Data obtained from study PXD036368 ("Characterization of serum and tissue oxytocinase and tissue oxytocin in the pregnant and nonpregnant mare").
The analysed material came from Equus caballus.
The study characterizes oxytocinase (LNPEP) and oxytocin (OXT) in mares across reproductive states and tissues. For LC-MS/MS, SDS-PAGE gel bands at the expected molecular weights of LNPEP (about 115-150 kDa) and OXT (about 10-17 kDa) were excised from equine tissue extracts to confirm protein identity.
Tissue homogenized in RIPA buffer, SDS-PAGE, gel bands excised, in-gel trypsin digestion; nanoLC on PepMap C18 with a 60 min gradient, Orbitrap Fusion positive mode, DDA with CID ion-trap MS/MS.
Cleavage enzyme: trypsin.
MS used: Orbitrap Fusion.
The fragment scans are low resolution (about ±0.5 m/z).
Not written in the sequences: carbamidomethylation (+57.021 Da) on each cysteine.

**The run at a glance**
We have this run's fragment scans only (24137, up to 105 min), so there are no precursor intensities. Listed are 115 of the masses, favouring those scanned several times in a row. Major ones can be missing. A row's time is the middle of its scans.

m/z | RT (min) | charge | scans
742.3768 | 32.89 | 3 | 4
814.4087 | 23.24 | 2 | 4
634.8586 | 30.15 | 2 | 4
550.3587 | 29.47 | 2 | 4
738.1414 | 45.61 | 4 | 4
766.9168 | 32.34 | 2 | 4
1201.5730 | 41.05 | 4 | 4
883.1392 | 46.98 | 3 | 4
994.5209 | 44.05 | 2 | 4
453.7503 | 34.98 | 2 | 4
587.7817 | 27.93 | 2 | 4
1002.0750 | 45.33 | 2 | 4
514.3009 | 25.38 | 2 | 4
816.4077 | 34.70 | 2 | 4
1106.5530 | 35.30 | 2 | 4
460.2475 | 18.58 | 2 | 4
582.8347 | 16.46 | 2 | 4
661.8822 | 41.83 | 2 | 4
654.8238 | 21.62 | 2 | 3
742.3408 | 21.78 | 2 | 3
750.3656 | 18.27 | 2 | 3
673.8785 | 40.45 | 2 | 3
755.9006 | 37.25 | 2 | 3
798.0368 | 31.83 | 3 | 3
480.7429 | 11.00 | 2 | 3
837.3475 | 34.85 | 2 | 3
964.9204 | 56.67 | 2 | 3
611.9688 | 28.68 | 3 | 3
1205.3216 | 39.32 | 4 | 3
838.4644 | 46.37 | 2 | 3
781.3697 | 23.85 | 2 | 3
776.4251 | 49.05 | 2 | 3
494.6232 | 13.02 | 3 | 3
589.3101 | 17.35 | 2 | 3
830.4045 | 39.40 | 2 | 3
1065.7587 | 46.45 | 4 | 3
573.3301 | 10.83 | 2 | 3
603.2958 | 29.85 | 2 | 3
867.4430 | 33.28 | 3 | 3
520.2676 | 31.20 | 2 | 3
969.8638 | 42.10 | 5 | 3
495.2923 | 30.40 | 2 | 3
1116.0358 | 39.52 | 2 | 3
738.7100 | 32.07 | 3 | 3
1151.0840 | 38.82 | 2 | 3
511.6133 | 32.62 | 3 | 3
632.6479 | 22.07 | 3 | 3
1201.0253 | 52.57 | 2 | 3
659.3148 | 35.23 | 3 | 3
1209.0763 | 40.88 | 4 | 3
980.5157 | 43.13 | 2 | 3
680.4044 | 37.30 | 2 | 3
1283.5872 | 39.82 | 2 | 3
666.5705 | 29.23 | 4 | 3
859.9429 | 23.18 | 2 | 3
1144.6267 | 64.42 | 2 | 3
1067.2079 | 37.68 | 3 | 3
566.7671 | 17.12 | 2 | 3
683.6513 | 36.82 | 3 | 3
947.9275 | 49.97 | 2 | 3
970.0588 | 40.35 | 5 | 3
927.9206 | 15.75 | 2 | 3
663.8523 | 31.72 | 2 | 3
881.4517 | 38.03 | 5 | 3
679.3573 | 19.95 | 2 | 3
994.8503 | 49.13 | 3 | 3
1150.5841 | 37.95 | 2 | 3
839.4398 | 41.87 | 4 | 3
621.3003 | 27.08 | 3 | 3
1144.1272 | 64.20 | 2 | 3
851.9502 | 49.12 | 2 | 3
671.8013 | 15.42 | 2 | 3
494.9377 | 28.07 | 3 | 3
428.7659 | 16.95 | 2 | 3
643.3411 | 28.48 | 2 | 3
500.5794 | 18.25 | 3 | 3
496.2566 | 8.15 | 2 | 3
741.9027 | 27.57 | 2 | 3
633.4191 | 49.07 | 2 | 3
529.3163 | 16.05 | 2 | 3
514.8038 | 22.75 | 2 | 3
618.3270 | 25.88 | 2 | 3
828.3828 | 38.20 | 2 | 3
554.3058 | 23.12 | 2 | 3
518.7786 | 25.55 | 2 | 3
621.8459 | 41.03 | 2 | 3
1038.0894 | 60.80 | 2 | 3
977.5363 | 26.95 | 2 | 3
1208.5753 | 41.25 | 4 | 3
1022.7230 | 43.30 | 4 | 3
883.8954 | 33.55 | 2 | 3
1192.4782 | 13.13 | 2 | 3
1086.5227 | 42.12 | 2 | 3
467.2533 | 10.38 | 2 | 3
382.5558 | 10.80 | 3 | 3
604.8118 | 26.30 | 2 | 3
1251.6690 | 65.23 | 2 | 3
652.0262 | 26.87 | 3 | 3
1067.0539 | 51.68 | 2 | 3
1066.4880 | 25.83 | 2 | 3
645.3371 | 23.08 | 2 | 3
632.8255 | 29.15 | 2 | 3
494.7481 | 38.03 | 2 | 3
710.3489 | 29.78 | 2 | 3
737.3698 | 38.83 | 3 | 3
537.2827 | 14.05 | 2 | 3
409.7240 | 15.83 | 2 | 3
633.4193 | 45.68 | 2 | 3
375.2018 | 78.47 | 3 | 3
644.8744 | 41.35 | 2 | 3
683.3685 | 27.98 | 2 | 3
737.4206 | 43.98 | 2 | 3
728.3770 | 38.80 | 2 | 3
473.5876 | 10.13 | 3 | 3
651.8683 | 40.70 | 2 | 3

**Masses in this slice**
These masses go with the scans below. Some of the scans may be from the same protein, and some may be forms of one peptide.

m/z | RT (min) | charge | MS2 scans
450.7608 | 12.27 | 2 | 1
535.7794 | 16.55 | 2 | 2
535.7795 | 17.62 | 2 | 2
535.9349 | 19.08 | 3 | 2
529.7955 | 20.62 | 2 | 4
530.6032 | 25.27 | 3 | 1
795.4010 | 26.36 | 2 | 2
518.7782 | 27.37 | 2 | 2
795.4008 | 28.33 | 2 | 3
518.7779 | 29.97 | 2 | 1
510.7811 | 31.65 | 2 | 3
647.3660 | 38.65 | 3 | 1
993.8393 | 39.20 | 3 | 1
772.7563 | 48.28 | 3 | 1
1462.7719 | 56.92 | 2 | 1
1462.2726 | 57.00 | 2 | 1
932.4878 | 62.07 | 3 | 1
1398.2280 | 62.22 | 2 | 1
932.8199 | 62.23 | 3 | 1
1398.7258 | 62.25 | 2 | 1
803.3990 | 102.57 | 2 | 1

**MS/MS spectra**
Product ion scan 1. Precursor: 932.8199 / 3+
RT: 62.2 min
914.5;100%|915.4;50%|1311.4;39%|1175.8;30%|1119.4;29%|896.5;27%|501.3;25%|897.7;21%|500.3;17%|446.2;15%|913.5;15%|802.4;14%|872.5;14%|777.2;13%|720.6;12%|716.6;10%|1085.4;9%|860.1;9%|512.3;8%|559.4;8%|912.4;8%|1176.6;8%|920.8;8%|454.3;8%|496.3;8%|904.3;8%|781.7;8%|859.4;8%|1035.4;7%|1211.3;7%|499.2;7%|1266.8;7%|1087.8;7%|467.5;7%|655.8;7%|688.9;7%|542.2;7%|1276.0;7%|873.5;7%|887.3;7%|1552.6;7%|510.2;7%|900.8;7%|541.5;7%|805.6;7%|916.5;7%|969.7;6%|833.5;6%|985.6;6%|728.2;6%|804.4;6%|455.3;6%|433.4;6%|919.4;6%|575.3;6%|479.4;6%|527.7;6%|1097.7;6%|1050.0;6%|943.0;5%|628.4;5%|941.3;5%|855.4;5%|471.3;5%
Fragment annotation: 446.2 y4+; 559.4 y5+; 802.4 y7+; 914.5 y16++; 720.6 b13++; 1552.6 b14+; 777.2 b14++; 833.5 b15++; 1119.4 b20++; 1175.8 b21++; 1311.4 b24++; 913.5 y8-H2O+; 985.6 y9-NH3+; 1266.8 b23-H2O++
Best match: LEDQLQGGQIEEVILQAENELSLAR at M+1 0.90

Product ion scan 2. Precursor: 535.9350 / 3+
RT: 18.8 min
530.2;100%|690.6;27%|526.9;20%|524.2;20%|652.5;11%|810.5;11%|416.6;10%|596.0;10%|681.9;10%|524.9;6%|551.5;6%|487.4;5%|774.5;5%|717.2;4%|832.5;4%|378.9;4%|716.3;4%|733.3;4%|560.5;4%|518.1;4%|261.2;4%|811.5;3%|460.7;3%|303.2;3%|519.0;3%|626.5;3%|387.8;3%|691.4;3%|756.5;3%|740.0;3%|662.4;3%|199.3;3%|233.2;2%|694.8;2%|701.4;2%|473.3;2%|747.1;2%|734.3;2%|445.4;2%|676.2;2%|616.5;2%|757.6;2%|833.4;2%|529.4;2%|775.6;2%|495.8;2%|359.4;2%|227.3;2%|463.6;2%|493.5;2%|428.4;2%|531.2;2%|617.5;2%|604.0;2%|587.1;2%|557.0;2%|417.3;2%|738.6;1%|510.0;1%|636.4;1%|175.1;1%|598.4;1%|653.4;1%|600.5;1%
Fragment annotation: 303.2 y2+; 487.4 y4+; 616.5 y5+; 774.5 y7+; 387.8 y7++; 747.1 y14++; 662.4 b6+; 733.3 b7+; 832.5 b8+; 445.4 b9++; 560.5 b11++; 596.0 b12++; 652.5 b13++; 529.4 b5-H2O+; 416.6 y3+ or b8++; 734.3 b7+ iso1; 775.6 y7+ iso1; 833.4 b8+ iso1
Best match: ISM[Oxidation]QADAVGTEALQR 0.99

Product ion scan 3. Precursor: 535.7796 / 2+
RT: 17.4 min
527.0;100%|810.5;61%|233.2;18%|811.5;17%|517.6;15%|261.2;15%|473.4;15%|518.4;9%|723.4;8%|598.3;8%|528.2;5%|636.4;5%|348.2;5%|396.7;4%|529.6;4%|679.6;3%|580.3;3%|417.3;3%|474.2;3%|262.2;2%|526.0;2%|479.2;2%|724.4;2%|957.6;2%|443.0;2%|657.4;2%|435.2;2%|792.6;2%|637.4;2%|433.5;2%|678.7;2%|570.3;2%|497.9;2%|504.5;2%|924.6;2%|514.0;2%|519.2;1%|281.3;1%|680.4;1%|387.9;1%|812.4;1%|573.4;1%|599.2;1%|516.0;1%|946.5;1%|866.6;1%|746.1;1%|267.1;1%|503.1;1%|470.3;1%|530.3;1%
Fragment annotation: 473.4 y4+; 636.4 y5+; 723.4 y6+; 810.5 y7+; 957.6 y8+; 479.2 y8++; 261.2 b2+; 348.2 b3+; 598.3 b5+; 396.7 y7-H2O++; 417.3 b4-H2O+; 580.3 b5-H2O+; 233.2 a2+; 527.0 prec-H2O++; 474.2 y4+ iso1; 599.2 b5+ iso1; 637.4 y5+ iso1; 724.4 y6+ iso1; 811.5 y7+ iso1
Best match: LFSSYPQTK 0.99

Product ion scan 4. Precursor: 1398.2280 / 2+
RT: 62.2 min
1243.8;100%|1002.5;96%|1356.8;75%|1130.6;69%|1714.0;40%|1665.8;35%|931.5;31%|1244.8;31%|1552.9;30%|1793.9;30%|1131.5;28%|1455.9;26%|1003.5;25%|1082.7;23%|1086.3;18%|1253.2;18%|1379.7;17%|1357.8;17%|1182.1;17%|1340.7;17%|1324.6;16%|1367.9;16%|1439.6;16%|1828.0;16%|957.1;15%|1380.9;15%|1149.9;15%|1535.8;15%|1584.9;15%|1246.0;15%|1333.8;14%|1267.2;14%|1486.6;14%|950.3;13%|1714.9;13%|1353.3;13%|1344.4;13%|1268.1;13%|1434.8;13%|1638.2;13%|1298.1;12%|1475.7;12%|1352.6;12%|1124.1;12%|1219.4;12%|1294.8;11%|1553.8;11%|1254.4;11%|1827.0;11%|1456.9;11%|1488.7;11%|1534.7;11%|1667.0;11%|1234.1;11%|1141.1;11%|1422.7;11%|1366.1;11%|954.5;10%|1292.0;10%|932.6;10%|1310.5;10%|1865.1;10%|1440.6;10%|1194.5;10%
Fragment annotation: 931.5 y8+; 1002.5 y9+; 1130.6 y10+; 1243.8 y11+; 1356.8 y12+; 1455.9 y13+; 1584.9 y14+; 1714.0 y15+; 1827.0 y16+; 1082.7 b10+; 1340.7 b12+; 1439.6 b13+; 1552.9 b14+; 1665.8 b15+; 1793.9 b16+; 1865.1 b17+; 1422.7 b13-NH3+; 1535.8 b14-NH3+; 932.6 y8+ iso1; 1003.5 y9+ iso1; 1131.5 y10+ iso1; 1244.8 y11+ iso1; 1357.8 y12+ iso1; 1440.6 b13+ iso1; 1456.9 y13+ iso1; 1553.8 b14+ iso1; 1667.0 b15+ iso1; 1714.9 y15+ iso1; 1828.0 y16+ iso1
Best match: LEDQLQGGQIEEVILQAENELSLAR 0.90

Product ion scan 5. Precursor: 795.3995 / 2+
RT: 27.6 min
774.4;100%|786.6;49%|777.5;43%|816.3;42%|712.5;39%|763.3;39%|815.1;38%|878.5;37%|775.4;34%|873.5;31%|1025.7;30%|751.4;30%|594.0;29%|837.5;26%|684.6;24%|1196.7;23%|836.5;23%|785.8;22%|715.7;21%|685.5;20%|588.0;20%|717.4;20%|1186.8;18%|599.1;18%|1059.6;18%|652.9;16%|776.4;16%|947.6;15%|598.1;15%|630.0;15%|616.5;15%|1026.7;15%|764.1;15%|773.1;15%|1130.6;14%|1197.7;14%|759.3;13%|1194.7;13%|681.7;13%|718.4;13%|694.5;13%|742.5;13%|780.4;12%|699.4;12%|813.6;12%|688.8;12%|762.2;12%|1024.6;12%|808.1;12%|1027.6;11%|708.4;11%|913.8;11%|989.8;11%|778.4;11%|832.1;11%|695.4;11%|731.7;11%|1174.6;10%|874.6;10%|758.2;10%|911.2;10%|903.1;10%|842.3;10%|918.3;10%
Against scan 2, the neutral mass is about 16.00 Da lighter. The peaks in common include scan 2's y5+ and y7+. Shifted by that mass: that scan's b8+ to 816.3.
Fragment annotation: 616.5 y5+; 774.4 y7+; 873.5 y8+; 1059.6 y10+; 1130.6 y11+; 816.3 b8+; 1174.6 b12+; 699.4 b7-H2O+ or y6-H2O+; 717.4 y6+ or b7+; 786.6 prec-H2O++; 775.4 y7+ iso1; 874.6 y8+ iso1
Best match: ISMQADAVGTEALQR 0.99

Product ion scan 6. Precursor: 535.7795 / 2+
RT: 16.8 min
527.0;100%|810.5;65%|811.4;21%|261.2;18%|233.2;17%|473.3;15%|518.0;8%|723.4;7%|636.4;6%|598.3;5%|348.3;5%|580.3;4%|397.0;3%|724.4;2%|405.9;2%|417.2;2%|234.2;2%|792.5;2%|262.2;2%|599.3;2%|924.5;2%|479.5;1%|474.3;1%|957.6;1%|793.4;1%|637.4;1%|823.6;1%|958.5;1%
The same precursor as scan 3. The peaks in common include that scan's b2+, b3+, b5+, y4+, y5+, y6+ and y7+.
Fragment annotation: 473.3 y4+; 636.4 y5+; 723.4 y6+; 810.5 y7+; 405.9 y7++; 261.2 b2+; 348.3 b3+; 598.3 b5+; 924.5 b8+; 792.5 y7-H2O+; 397.0 y7-H2O++; 417.2 b4-H2O+; 580.3 b5-H2O+; 233.2 a2+; 527.0 prec-H2O++; 474.3 y4+ iso1; 599.3 b5+ iso1; 637.4 y5+ iso1; 724.4 y6+ iso1; 811.4 y7+ iso1
Best match: LFSSYPQTK 0.99

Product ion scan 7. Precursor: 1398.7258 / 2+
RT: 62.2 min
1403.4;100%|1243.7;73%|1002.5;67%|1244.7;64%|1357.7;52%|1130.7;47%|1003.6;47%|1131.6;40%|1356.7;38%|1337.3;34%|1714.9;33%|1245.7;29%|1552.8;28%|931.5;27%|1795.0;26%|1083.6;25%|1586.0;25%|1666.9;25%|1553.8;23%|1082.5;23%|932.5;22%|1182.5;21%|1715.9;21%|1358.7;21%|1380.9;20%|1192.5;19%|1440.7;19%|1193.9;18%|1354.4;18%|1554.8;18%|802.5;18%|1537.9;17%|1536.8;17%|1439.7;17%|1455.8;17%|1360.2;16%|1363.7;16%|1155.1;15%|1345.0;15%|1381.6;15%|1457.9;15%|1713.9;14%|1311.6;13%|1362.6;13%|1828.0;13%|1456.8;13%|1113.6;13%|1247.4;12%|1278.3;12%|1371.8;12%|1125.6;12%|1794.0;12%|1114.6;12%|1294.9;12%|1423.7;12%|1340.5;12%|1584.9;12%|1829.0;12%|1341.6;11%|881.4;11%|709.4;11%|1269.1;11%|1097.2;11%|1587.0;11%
Fragment annotation: 802.5 y7+; 931.5 y8+; 1002.5 y9+; 1130.7 y10+; 1243.7 y11+; 1356.7 y12+; 1455.8 y13+; 1584.9 y14+; 1713.9 y15+; 1082.5 b10+; 1340.5 b12+; 1439.7 b13+; 1552.8 b14+; 1794.0 b16+; 1113.6 y10-NH3+; 709.4 b6-H2O+; 1003.6 y9+ iso1; 1131.6 y10+ iso1; 1244.7 y11+ iso1; 1341.6 b12+ iso1; 1456.8 y13+ iso1; 1553.8 b14+ iso1
Best match: LEDQLQGGQIEEVILQAENELSLAR at M+1 0.85

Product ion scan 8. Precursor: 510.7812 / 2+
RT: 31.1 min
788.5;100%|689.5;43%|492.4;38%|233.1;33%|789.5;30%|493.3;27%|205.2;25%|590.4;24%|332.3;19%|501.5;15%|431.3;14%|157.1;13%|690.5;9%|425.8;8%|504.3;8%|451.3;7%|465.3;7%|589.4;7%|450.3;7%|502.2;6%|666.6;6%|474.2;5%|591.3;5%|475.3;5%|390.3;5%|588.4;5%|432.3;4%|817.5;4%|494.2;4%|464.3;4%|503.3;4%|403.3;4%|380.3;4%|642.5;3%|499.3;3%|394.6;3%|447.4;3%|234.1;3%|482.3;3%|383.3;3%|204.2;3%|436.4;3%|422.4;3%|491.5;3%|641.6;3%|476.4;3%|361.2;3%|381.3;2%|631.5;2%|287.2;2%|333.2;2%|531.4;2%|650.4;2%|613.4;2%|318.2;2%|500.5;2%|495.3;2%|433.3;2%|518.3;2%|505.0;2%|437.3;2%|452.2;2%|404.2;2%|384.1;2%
Fragment annotation: 204.2 y2+; 390.3 y3+; 590.4 y5+; 689.5 y6+; 788.5 y7+; 233.1 b2+; 332.3 b3+; 431.3 b4+; 518.3 b5+; 631.5 b6+; 817.5 b7+; 613.4 b6-H2O+; 205.2 a2+; 403.3 a4+; 432.3 b4+ iso1; 591.3 y5+ iso1; 690.5 y6+ iso1; 789.5 y7+ iso1
Best match: TMVVSIWGK 0.99

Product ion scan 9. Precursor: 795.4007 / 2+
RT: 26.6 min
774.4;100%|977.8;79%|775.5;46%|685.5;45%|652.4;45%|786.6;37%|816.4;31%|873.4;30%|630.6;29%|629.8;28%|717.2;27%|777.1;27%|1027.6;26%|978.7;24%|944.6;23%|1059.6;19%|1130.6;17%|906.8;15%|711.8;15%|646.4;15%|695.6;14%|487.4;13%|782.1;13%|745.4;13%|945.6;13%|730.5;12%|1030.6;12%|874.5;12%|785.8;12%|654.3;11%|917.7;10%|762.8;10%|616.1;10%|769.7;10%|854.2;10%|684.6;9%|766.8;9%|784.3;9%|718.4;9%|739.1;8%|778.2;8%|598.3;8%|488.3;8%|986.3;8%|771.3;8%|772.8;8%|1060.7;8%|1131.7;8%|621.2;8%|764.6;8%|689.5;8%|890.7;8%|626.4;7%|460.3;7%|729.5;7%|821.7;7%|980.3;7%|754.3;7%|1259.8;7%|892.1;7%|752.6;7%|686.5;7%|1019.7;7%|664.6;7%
Same precursor as scan 5. Shared peaks include scan 5's b8+, y7+, y10+ and y11+.
Fragment annotation: 487.4 y4+; 774.4 y7+; 944.6 y9+; 1059.6 y10+; 1130.6 y11+; 695.6 y13++; 739.1 y14++; 460.3 b4+; 646.4 b6+; 816.4 b8+; 598.3 y5-H2O+; 717.2 b7+ or y6+; 873.4 y8+ or b9+; 786.6 prec-H2O++; 775.5 y7+ iso1; 945.6 y9+ iso1; 1060.7 y10+ iso1; 1131.7 y11+ iso1
Best match: ISMQADAVGTEALQR 0.99

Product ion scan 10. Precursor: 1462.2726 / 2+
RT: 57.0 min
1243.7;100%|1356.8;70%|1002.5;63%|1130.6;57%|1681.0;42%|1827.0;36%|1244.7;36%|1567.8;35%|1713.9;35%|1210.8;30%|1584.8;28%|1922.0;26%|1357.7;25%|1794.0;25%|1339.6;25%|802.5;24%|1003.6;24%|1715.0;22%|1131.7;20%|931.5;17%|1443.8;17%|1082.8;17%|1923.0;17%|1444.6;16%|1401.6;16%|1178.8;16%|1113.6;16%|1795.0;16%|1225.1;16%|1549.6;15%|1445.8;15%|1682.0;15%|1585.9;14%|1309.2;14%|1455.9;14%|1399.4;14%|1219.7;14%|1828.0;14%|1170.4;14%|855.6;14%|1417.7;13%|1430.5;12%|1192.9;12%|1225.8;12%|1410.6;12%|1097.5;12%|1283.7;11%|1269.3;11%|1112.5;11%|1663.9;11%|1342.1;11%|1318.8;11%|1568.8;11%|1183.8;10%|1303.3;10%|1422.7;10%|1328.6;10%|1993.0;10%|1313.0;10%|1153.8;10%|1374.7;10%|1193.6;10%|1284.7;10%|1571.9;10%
Against scan 4, this peptide measures about 128.09 Da heavier. The peaks in common include scan 4's y9+, y10+, y11+, y12+, y13+, y14+, y15+ and y16+. Shifted by that mass: that scan's b10+ to 1210.8 (b11+ here), b13+ to 1567.8 (b14+ here), b14+ to 1681.0 (b15+ here), b15+ to 1794.0 (b16+ here), b16+ to 1922.0 (b17+ here).
Fragment annotation: 802.5 y7+; 931.5 y8+; 1002.5 y9+; 1130.6 y10+; 1243.7 y11+; 1356.8 y12+; 1455.9 y13+; 1584.8 y14+; 1713.9 y15+; 1827.0 y16+; 1219.7 y22++; 855.6 b7+; 1097.5 b10+; 1210.8 b11+; 1339.6 b12+; 1567.8 b14+; 1681.0 b15+; 1794.0 b16+; 1922.0 b17+; 1993.0 b18+; 1112.5 y10-H2O+; 1113.6 y10-NH3+; 1663.9 b15-NH3+; 1003.6 y9+ iso1; 1131.7 y10+ iso1; 1244.7 y11+ iso1; 1357.7 y12+ iso1; 1568.8 b14+ iso1; 1585.9 y14+ iso1; 1682.0 b15+ iso1; 1715.0 y15+ iso1; 1795.0 b16+ iso1; 1828.0 y16+ iso1; 1923.0 b17+ iso1
Best match: KLEDQLQGGQIEEVILQAENELSLAR 0.99

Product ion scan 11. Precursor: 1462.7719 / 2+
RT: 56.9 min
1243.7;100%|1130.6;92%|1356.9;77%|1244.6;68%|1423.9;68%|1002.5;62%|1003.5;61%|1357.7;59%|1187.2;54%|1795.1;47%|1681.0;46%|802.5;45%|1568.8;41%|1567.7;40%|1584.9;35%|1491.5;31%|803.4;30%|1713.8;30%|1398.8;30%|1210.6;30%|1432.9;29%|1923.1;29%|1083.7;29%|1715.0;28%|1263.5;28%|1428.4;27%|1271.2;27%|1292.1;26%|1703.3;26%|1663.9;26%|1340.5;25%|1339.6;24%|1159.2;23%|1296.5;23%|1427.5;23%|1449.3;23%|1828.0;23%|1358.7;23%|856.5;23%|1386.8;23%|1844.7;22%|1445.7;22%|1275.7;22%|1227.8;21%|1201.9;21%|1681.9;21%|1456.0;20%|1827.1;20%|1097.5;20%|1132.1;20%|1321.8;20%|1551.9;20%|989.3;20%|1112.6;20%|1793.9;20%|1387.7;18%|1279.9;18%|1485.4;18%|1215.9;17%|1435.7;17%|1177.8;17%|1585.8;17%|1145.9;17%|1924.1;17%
Fragment annotation: 802.5 y7+; 1002.5 y9+; 1130.6 y10+; 1243.7 y11+; 1356.9 y12+; 1456.0 y13+; 1584.9 y14+; 1713.8 y15+; 1827.1 y16+; 1097.5 b10+; 1210.6 b11+; 1339.6 b12+; 1567.7 b14+; 1681.0 b15+; 1793.9 b16+; 1112.6 y10-H2O+; 1321.8 b12-H2O+; 1663.9 b15-NH3+; 803.4 y7+ iso1; 1244.6 y11+ iso1; 1340.5 b12+ iso1; 1568.8 b14+ iso1; 1585.8 y14+ iso1; 1681.9 b15+ iso1; 1828.0 y16+ iso1
Best match: KLEDQLQGGQIEEVILQAENELSLAR at M+1 0.90

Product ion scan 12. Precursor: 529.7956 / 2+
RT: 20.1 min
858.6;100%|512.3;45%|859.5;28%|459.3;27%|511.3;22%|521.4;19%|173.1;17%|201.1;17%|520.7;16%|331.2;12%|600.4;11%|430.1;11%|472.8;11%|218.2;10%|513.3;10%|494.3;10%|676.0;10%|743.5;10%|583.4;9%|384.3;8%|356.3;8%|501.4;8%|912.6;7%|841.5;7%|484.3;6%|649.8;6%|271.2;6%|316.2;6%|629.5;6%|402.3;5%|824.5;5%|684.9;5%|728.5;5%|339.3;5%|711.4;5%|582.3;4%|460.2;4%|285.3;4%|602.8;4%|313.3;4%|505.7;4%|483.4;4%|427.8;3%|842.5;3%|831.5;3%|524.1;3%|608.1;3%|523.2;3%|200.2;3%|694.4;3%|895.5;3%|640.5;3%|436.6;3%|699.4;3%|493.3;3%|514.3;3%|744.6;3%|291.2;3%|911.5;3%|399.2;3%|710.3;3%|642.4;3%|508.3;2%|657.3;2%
Fragment annotation: 218.2 y2+; 331.2 y3+; 459.3 y5+; 629.5 y7+; 743.5 y8+; 858.6 y9+; 201.1 b2+; 316.2 b3+; 600.4 b6+; 657.3 b7+; 728.5 b8+; 912.6 b10+; 200.2 y2-H2O+; 313.3 y3-H2O+; 511.3 b5-H2O+; 512.3 b5-NH3+; 582.3 b6-H2O+; 583.4 b6-NH3+; 711.4 b8-NH3+; 824.5 b9-NH3+; 895.5 b10-NH3+; 173.1 a2+; 430.1 b4+ or y9++; 520.7 prec-H2O++; 460.2 y5+ iso1; 744.6 y8+ iso1; 859.5 y9+ iso1
Best match: SIDNVAGALAK 0.99

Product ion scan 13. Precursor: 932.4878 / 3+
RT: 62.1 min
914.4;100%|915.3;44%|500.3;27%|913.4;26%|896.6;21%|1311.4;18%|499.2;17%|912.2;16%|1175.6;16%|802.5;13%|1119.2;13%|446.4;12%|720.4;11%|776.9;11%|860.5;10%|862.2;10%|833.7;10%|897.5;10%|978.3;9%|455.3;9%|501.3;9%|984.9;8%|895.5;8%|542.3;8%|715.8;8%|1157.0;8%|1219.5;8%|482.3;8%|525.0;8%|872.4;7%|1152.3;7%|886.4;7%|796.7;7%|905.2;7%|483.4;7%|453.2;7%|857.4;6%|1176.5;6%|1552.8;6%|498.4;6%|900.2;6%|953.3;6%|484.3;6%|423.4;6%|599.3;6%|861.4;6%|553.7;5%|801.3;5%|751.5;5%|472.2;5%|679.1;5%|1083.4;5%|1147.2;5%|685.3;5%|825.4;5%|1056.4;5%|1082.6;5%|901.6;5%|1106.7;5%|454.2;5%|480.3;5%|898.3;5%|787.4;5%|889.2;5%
Against scan 10, the neutral mass is about 128.09 Da lighter. The peaks in common include scan 10's y7+. Moved by the same mass: scan 10's b11+ to 1082.6 (b10+ here), b15+ to 1552.8 (b14+ here).
Fragment annotation: 446.4 y4+; 802.5 y7+; 679.1 y12++; 857.4 y15++; 914.4 y16++; 978.3 y17++; 599.3 b5+; 1082.6 b10+; 720.4 b13++; 1552.8 b14+; 776.9 b14++; 833.7 b15++; 1119.2 b20++; 1175.6 b21++; 1311.4 b24++; 542.3 y5-NH3+; 913.4 y8-H2O+
Best match: LEDQLQGGQIEEVILQAENELSLAR 0.90

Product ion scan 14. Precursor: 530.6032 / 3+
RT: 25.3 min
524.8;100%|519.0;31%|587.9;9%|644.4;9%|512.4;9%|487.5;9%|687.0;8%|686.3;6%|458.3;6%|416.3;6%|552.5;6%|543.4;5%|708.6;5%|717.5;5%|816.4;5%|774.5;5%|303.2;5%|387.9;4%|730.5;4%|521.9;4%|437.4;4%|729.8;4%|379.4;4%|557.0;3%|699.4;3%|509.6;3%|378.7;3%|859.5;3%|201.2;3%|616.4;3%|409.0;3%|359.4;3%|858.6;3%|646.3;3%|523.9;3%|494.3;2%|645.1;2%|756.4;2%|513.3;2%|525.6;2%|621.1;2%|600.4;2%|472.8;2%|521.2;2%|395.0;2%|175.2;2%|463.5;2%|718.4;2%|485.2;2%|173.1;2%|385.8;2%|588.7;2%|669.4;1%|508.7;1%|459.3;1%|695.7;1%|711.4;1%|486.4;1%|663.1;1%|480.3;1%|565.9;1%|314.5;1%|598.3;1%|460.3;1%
Same neutral mass as scan 9, at another charge. Shared peaks include that scan's b6+, b8+ and y7+.
Fragment annotation: 303.2 y2+; 416.3 y3+; 616.4 y5+; 774.5 y7+; 387.9 y7++; 472.8 y9++; 201.2 b2+; 646.3 b6+; 816.4 b8+; 587.9 b12++; 644.4 b13++; 756.4 y7-H2O+; 487.5 y4+ or b10++; 524.8 prec-H2O+++
Best match: ISMQADAVGTEALQR 0.99

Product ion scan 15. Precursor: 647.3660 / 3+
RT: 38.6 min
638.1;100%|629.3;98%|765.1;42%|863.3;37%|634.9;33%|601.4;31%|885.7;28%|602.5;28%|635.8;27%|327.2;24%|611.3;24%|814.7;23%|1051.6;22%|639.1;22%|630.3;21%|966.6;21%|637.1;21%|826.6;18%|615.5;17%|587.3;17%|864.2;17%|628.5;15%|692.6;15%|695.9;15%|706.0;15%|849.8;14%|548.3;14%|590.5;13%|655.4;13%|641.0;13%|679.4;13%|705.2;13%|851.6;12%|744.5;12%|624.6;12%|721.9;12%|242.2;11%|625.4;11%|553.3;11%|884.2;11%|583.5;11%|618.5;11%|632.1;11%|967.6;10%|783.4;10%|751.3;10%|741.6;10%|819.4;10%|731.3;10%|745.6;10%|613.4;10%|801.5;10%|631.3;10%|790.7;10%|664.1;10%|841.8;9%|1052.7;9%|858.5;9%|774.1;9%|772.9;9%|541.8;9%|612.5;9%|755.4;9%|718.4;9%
Fragment annotation: 629.3 y7+; 858.5 y9+; 765.1 y16++; 814.7 y17++; 885.7 y19++; 242.2 b3+; 655.4 b8+; 541.8 b12++; 706.0 b15++; 741.6 b16++; 630.3 y7+ iso1
Best match: VAAAVGDAVKSIDNVAGALAK 0.90

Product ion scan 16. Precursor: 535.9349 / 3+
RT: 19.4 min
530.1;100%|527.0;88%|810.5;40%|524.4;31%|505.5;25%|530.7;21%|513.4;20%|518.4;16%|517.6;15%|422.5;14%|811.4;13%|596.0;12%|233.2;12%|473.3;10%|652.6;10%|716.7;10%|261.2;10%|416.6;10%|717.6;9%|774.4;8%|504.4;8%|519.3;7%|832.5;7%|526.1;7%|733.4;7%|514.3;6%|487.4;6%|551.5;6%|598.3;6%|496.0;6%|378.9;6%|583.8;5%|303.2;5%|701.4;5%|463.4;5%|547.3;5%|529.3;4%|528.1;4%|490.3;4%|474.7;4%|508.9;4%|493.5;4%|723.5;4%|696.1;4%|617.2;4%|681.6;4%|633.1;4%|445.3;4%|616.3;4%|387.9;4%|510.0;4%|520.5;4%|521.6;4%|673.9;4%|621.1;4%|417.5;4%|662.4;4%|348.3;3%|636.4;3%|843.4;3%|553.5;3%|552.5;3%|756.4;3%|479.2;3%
The same precursor as scan 2. The peaks in common include scan 2's b7+, b8+, b12++, b13++, y2+, y5+, y7+ and y7++.
Fragment annotation: 303.2 y2+; 616.3 y5+; 774.4 y7+; 387.9 y7++; 348.3 b3+; 547.3 b5+; 662.4 b6+; 733.4 b7+; 832.5 b8+; 596.0 b12++; 652.6 b13++; 716.7 b14++; 416.6 y3+ or b8++; 530.1 prec-H2O+++
Best match: ISM[Oxidation]QADAVGTEALQR 0.99

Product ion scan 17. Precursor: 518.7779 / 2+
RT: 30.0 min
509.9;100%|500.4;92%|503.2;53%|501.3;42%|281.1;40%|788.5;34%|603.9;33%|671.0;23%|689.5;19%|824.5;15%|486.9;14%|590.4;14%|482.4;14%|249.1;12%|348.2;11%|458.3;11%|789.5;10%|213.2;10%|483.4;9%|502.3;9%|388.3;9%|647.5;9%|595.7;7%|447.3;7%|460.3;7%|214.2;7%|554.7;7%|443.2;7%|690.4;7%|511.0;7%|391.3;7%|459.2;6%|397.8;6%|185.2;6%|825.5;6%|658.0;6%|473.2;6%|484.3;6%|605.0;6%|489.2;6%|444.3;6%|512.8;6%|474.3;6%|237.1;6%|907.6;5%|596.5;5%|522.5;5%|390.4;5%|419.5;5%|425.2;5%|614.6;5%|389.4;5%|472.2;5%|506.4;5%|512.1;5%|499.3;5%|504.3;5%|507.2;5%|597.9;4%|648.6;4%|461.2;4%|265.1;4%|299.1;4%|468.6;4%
Relative to scan 8, this peptide measures about 15.99 Da heavier. The peaks in common include scan 8's y3+, y5+, y6+ and y7+. Shifted by that mass: that scan's b2+ to 249.1, b3+ to 348.2, b4+ to 447.3, b6+ to 647.5.
Fragment annotation: 390.4 y3+; 503.2 y4+; 590.4 y5+; 689.5 y6+; 788.5 y7+; 249.1 b2+; 348.2 b3+; 447.3 b4+; 647.5 b6+; 509.9 prec-H2O++; 504.3 y4+ iso1; 648.6 b6+ iso1; 690.4 y6+ iso1; 789.5 y7+ iso1
Best match: TM[Oxidation]VVSIWGK 0.99

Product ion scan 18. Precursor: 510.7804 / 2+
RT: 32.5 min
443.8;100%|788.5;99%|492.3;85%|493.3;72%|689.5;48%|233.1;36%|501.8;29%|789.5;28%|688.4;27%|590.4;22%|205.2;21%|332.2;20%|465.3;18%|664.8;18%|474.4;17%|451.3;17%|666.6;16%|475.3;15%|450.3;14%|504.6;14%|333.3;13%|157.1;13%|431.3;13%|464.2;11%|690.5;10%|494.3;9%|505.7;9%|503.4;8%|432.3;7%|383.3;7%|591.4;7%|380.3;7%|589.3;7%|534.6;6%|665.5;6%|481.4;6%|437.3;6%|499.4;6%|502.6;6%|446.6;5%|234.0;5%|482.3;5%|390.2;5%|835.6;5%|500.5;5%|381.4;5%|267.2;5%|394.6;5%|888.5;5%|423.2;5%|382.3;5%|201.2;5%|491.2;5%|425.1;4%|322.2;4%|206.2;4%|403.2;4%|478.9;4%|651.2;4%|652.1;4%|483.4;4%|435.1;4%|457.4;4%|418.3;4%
The same precursor as scan 8. The peaks in common include that scan's b2+, b3+, b4+, y3+, y5+, y6+ and y7+.
Fragment annotation: 390.2 y3+; 503.4 y4+; 590.4 y5+; 689.5 y6+; 788.5 y7+; 233.1 b2+; 332.2 b3+; 431.3 b4+; 451.3 y8-H2O++; 205.2 a2+; 501.8 prec-H2O++; 591.4 y5+ iso1; 690.5 y6+ iso1; 789.5 y7+ iso1
Best match: TMVVSIWGK 0.95

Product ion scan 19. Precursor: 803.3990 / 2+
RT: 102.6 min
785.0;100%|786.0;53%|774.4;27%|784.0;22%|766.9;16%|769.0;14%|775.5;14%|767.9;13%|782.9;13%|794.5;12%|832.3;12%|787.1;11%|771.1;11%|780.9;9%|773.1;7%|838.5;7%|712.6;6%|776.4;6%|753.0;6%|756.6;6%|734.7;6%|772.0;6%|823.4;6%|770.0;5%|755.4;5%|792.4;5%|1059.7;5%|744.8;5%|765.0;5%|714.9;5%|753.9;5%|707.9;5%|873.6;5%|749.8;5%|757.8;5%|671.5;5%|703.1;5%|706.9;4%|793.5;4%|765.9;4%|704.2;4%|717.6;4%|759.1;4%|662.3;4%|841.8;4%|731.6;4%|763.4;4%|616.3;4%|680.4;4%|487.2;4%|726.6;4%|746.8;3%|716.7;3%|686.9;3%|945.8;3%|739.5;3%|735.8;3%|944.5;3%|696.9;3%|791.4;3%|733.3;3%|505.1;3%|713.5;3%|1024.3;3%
The same neutral mass as scan 2, at another charge, but 84 min later. Recurring here: that scan's b6+, b7+, b8+, y4+, y5+ and y7+.
Fragment annotation: 487.2 y4+; 616.3 y5+; 774.4 y7+; 944.5 y9+; 662.3 b6+; 733.3 b7+; 832.3 b8+; 794.5 prec-H2O++; 775.5 y7+ iso1
Best match: ISM[Oxidation]QADAVGTEALQR 0.90

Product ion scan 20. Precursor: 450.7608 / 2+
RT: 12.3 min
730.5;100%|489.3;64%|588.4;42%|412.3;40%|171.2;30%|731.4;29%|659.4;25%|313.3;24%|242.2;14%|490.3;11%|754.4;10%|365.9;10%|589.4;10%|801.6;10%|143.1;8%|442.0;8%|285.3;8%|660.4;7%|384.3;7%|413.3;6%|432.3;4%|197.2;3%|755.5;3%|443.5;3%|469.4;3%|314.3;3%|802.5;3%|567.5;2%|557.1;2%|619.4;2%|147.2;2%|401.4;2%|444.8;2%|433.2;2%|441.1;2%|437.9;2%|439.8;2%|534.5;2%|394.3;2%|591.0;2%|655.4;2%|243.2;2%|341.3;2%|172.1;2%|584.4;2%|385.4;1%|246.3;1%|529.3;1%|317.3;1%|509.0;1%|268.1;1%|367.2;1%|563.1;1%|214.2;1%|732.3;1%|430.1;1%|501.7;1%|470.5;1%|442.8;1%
Fragment annotation: 147.2 y1+; 432.3 y4+; 489.3 y5+; 588.4 y6+; 659.4 y7+; 730.5 y8+; 365.9 y8++; 801.6 y9+; 401.4 y9++; 171.2 b2+; 242.2 b3+; 313.3 b4+; 412.3 b5+; 469.4 b6+; 754.4 b9+; 143.1 a2+; 285.3 a4+; 384.3 a5+; 442.0 prec-H2O++; 413.3 b5+ iso1; 470.5 b6+ iso1; 490.3 y5+ iso1; 589.4 y6+ iso1; 660.4 y7+ iso1; 731.4 y8+ iso1; 755.5 b9+ iso1; 802.5 y9+ iso1
Best match: VAAAVGDAVK 0.99

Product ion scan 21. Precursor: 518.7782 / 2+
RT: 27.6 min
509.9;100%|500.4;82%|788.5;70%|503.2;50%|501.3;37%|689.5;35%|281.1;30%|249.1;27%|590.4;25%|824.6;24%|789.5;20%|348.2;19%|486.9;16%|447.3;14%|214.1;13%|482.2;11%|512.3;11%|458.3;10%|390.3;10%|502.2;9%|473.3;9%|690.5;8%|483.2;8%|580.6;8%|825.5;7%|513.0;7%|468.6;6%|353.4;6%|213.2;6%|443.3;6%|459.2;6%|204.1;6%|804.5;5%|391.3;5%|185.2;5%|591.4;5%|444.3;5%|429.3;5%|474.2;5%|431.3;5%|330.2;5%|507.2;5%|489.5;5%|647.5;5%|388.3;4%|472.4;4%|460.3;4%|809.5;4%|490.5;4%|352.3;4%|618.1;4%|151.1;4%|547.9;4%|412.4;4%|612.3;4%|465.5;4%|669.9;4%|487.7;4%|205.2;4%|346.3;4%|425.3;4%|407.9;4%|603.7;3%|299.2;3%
The same precursor as scan 17, but 2 min earlier. Shared peaks include that scan's b2+, b3+, b4+, b6+, y3+, y5+, y6+ and y7+.
Fragment annotation: 204.1 y2+; 390.3 y3+; 590.4 y5+; 689.5 y6+; 788.5 y7+; 249.1 b2+; 348.2 b3+; 447.3 b4+; 647.5 b6+; 330.2 b3-H2O+; 429.3 b4-H2O+; 509.9 prec-H2O++; 591.4 y5+ iso1; 690.5 y6+ iso1; 789.5 y7+ iso1
Best match: TM[Oxidation]VVSIWGK 0.99

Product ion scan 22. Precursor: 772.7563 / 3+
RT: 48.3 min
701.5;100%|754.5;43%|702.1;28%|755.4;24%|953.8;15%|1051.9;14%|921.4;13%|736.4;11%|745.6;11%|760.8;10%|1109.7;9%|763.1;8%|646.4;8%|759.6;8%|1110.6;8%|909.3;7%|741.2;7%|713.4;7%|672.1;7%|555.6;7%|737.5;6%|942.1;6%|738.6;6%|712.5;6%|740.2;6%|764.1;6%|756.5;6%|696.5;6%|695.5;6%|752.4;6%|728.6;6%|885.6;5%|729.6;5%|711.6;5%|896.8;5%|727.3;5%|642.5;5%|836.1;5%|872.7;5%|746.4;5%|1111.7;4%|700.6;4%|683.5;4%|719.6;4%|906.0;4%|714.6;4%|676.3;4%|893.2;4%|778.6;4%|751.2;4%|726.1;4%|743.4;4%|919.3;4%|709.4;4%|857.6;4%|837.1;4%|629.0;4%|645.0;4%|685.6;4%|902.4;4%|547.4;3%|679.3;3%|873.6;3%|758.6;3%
Fragment annotation: 547.4 y5+; 646.4 y6+; 759.6 y7+; 872.7 y8+; 953.8 y16++; 1051.9 y18++; 701.5 y18+++
Best match: VDPVNFKFLSHCLLVTLASR 0.99

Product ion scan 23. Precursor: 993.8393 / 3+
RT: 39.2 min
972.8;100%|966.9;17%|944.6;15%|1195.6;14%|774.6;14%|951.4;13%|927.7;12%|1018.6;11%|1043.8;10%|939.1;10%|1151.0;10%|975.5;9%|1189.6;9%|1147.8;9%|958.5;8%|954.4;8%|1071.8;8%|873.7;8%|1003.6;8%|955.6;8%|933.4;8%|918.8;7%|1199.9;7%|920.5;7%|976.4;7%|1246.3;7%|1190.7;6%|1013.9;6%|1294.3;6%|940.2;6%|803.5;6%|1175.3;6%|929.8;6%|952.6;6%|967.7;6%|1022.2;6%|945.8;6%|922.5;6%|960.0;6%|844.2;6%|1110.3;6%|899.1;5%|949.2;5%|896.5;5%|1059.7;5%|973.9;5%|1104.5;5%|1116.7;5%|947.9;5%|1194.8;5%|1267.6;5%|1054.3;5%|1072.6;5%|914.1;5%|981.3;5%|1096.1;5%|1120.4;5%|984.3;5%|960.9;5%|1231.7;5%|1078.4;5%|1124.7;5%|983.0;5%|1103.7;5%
Relative to scan 9, the neutral mass is about 1389.71 Da heavier. Recurring here: that scan's y7+, y9+ and y10+.
Fragment annotation: 774.6 y7+; 944.6 y9+; 1059.7 y10+; 1003.6 b9+; 1189.6 b10+; 1018.6 b18++; 945.8 y9+ iso1; 1190.7 b10+ iso1
Best match: AERTM[Oxidation]VVSIWGKISM[Oxidation]QADAVGTEALQR 0.90

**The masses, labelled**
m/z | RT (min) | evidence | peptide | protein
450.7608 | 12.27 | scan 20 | VAAAVGDAVK | HBZ1 (or a close relative)
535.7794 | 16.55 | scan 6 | LFSSYPQTK | HBZ1 (or a close relative)
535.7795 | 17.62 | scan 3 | LFSSYPQTK | HBZ1 (or a close relative)
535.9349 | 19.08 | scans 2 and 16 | ISM[Oxidation]QADAVGTEALQR | HBZ1 (or a close relative)
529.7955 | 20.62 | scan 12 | SIDNVAGALAK | HBZ1 (or a close relative)
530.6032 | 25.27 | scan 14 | ISMQADAVGTEALQR | HBZ1 (or a close relative)
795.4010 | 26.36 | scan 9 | ISMQADAVGTEALQR | HBZ1 (or a close relative)
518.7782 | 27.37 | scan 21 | TM[Oxidation]VVSIWGK | HBZ1 (or a close relative)
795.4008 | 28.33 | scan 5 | ISMQADAVGTEALQR | HBZ1 (or a close relative)
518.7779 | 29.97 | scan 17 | TM[Oxidation]VVSIWGK | HBZ1 (or a close relative)
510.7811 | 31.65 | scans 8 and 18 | TMVVSIWGK | HBZ1 (or a close relative)
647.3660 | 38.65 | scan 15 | VAAAVGDAVKSIDNVAGALAK | HBZ1 (or a close relative)
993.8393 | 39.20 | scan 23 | AERTM[Oxidation]VVSIWGKISM[Oxidation]QADAVGTEALQR | HBZ1 (or a close relative)
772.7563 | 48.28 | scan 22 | VDPVNFKFLSHCLLVTLASR | HBZ1 (or a close relative)
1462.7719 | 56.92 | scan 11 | KLEDQLQGGQIEEVILQAENELSLAR at M+1 | NADH dehydrogenase [ubiquinone] 1 alpha subcomplex subunit 5 (K9KEN6)
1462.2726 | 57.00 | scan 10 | KLEDQLQGGQIEEVILQAENELSLAR | NADH dehydrogenase [ubiquinone] 1 alpha subcomplex subunit 5 (K9KEN6)
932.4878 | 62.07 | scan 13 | LEDQLQGGQIEEVILQAENELSLAR | NADH dehydrogenase [ubiquinone] 1 alpha subcomplex subunit 5 (K9KEN6)
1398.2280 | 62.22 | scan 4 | LEDQLQGGQIEEVILQAENELSLAR | NADH dehydrogenase [ubiquinone] 1 alpha subcomplex subunit 5 (K9KEN6)
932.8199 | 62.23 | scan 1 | LEDQLQGGQIEEVILQAENELSLAR at M+1 | NADH dehydrogenase [ubiquinone] 1 alpha subcomplex subunit 5 (K9KEN6)
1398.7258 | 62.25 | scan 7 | LEDQLQGGQIEEVILQAENELSLAR at M+1 | NADH dehydrogenase [ubiquinone] 1 alpha subcomplex subunit 5 (K9KEN6)
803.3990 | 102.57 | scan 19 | ISM[Oxidation]QADAVGTEALQR | HBZ1 (or a close relative)

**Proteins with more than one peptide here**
- Scans 1, 4, 7, 10, 11 and 13: 2 peptides of NADH dehydrogenase [ubiquinone] 1 alpha subcomplex subunit 5 (K9KEN6). These scans cover residues 67-92 of its 116 residues.
- Scans 2, 3, 5, 6, 8, 9, 12, 14, 15, 16, 17, 18, 19, 20, 21, 22 and 23: 8 peptides of Hemoglobin subunit zeta (HBZ1, P13787). These scans cover residues 6-41, 63-83 and 94-113 of its 142 residues.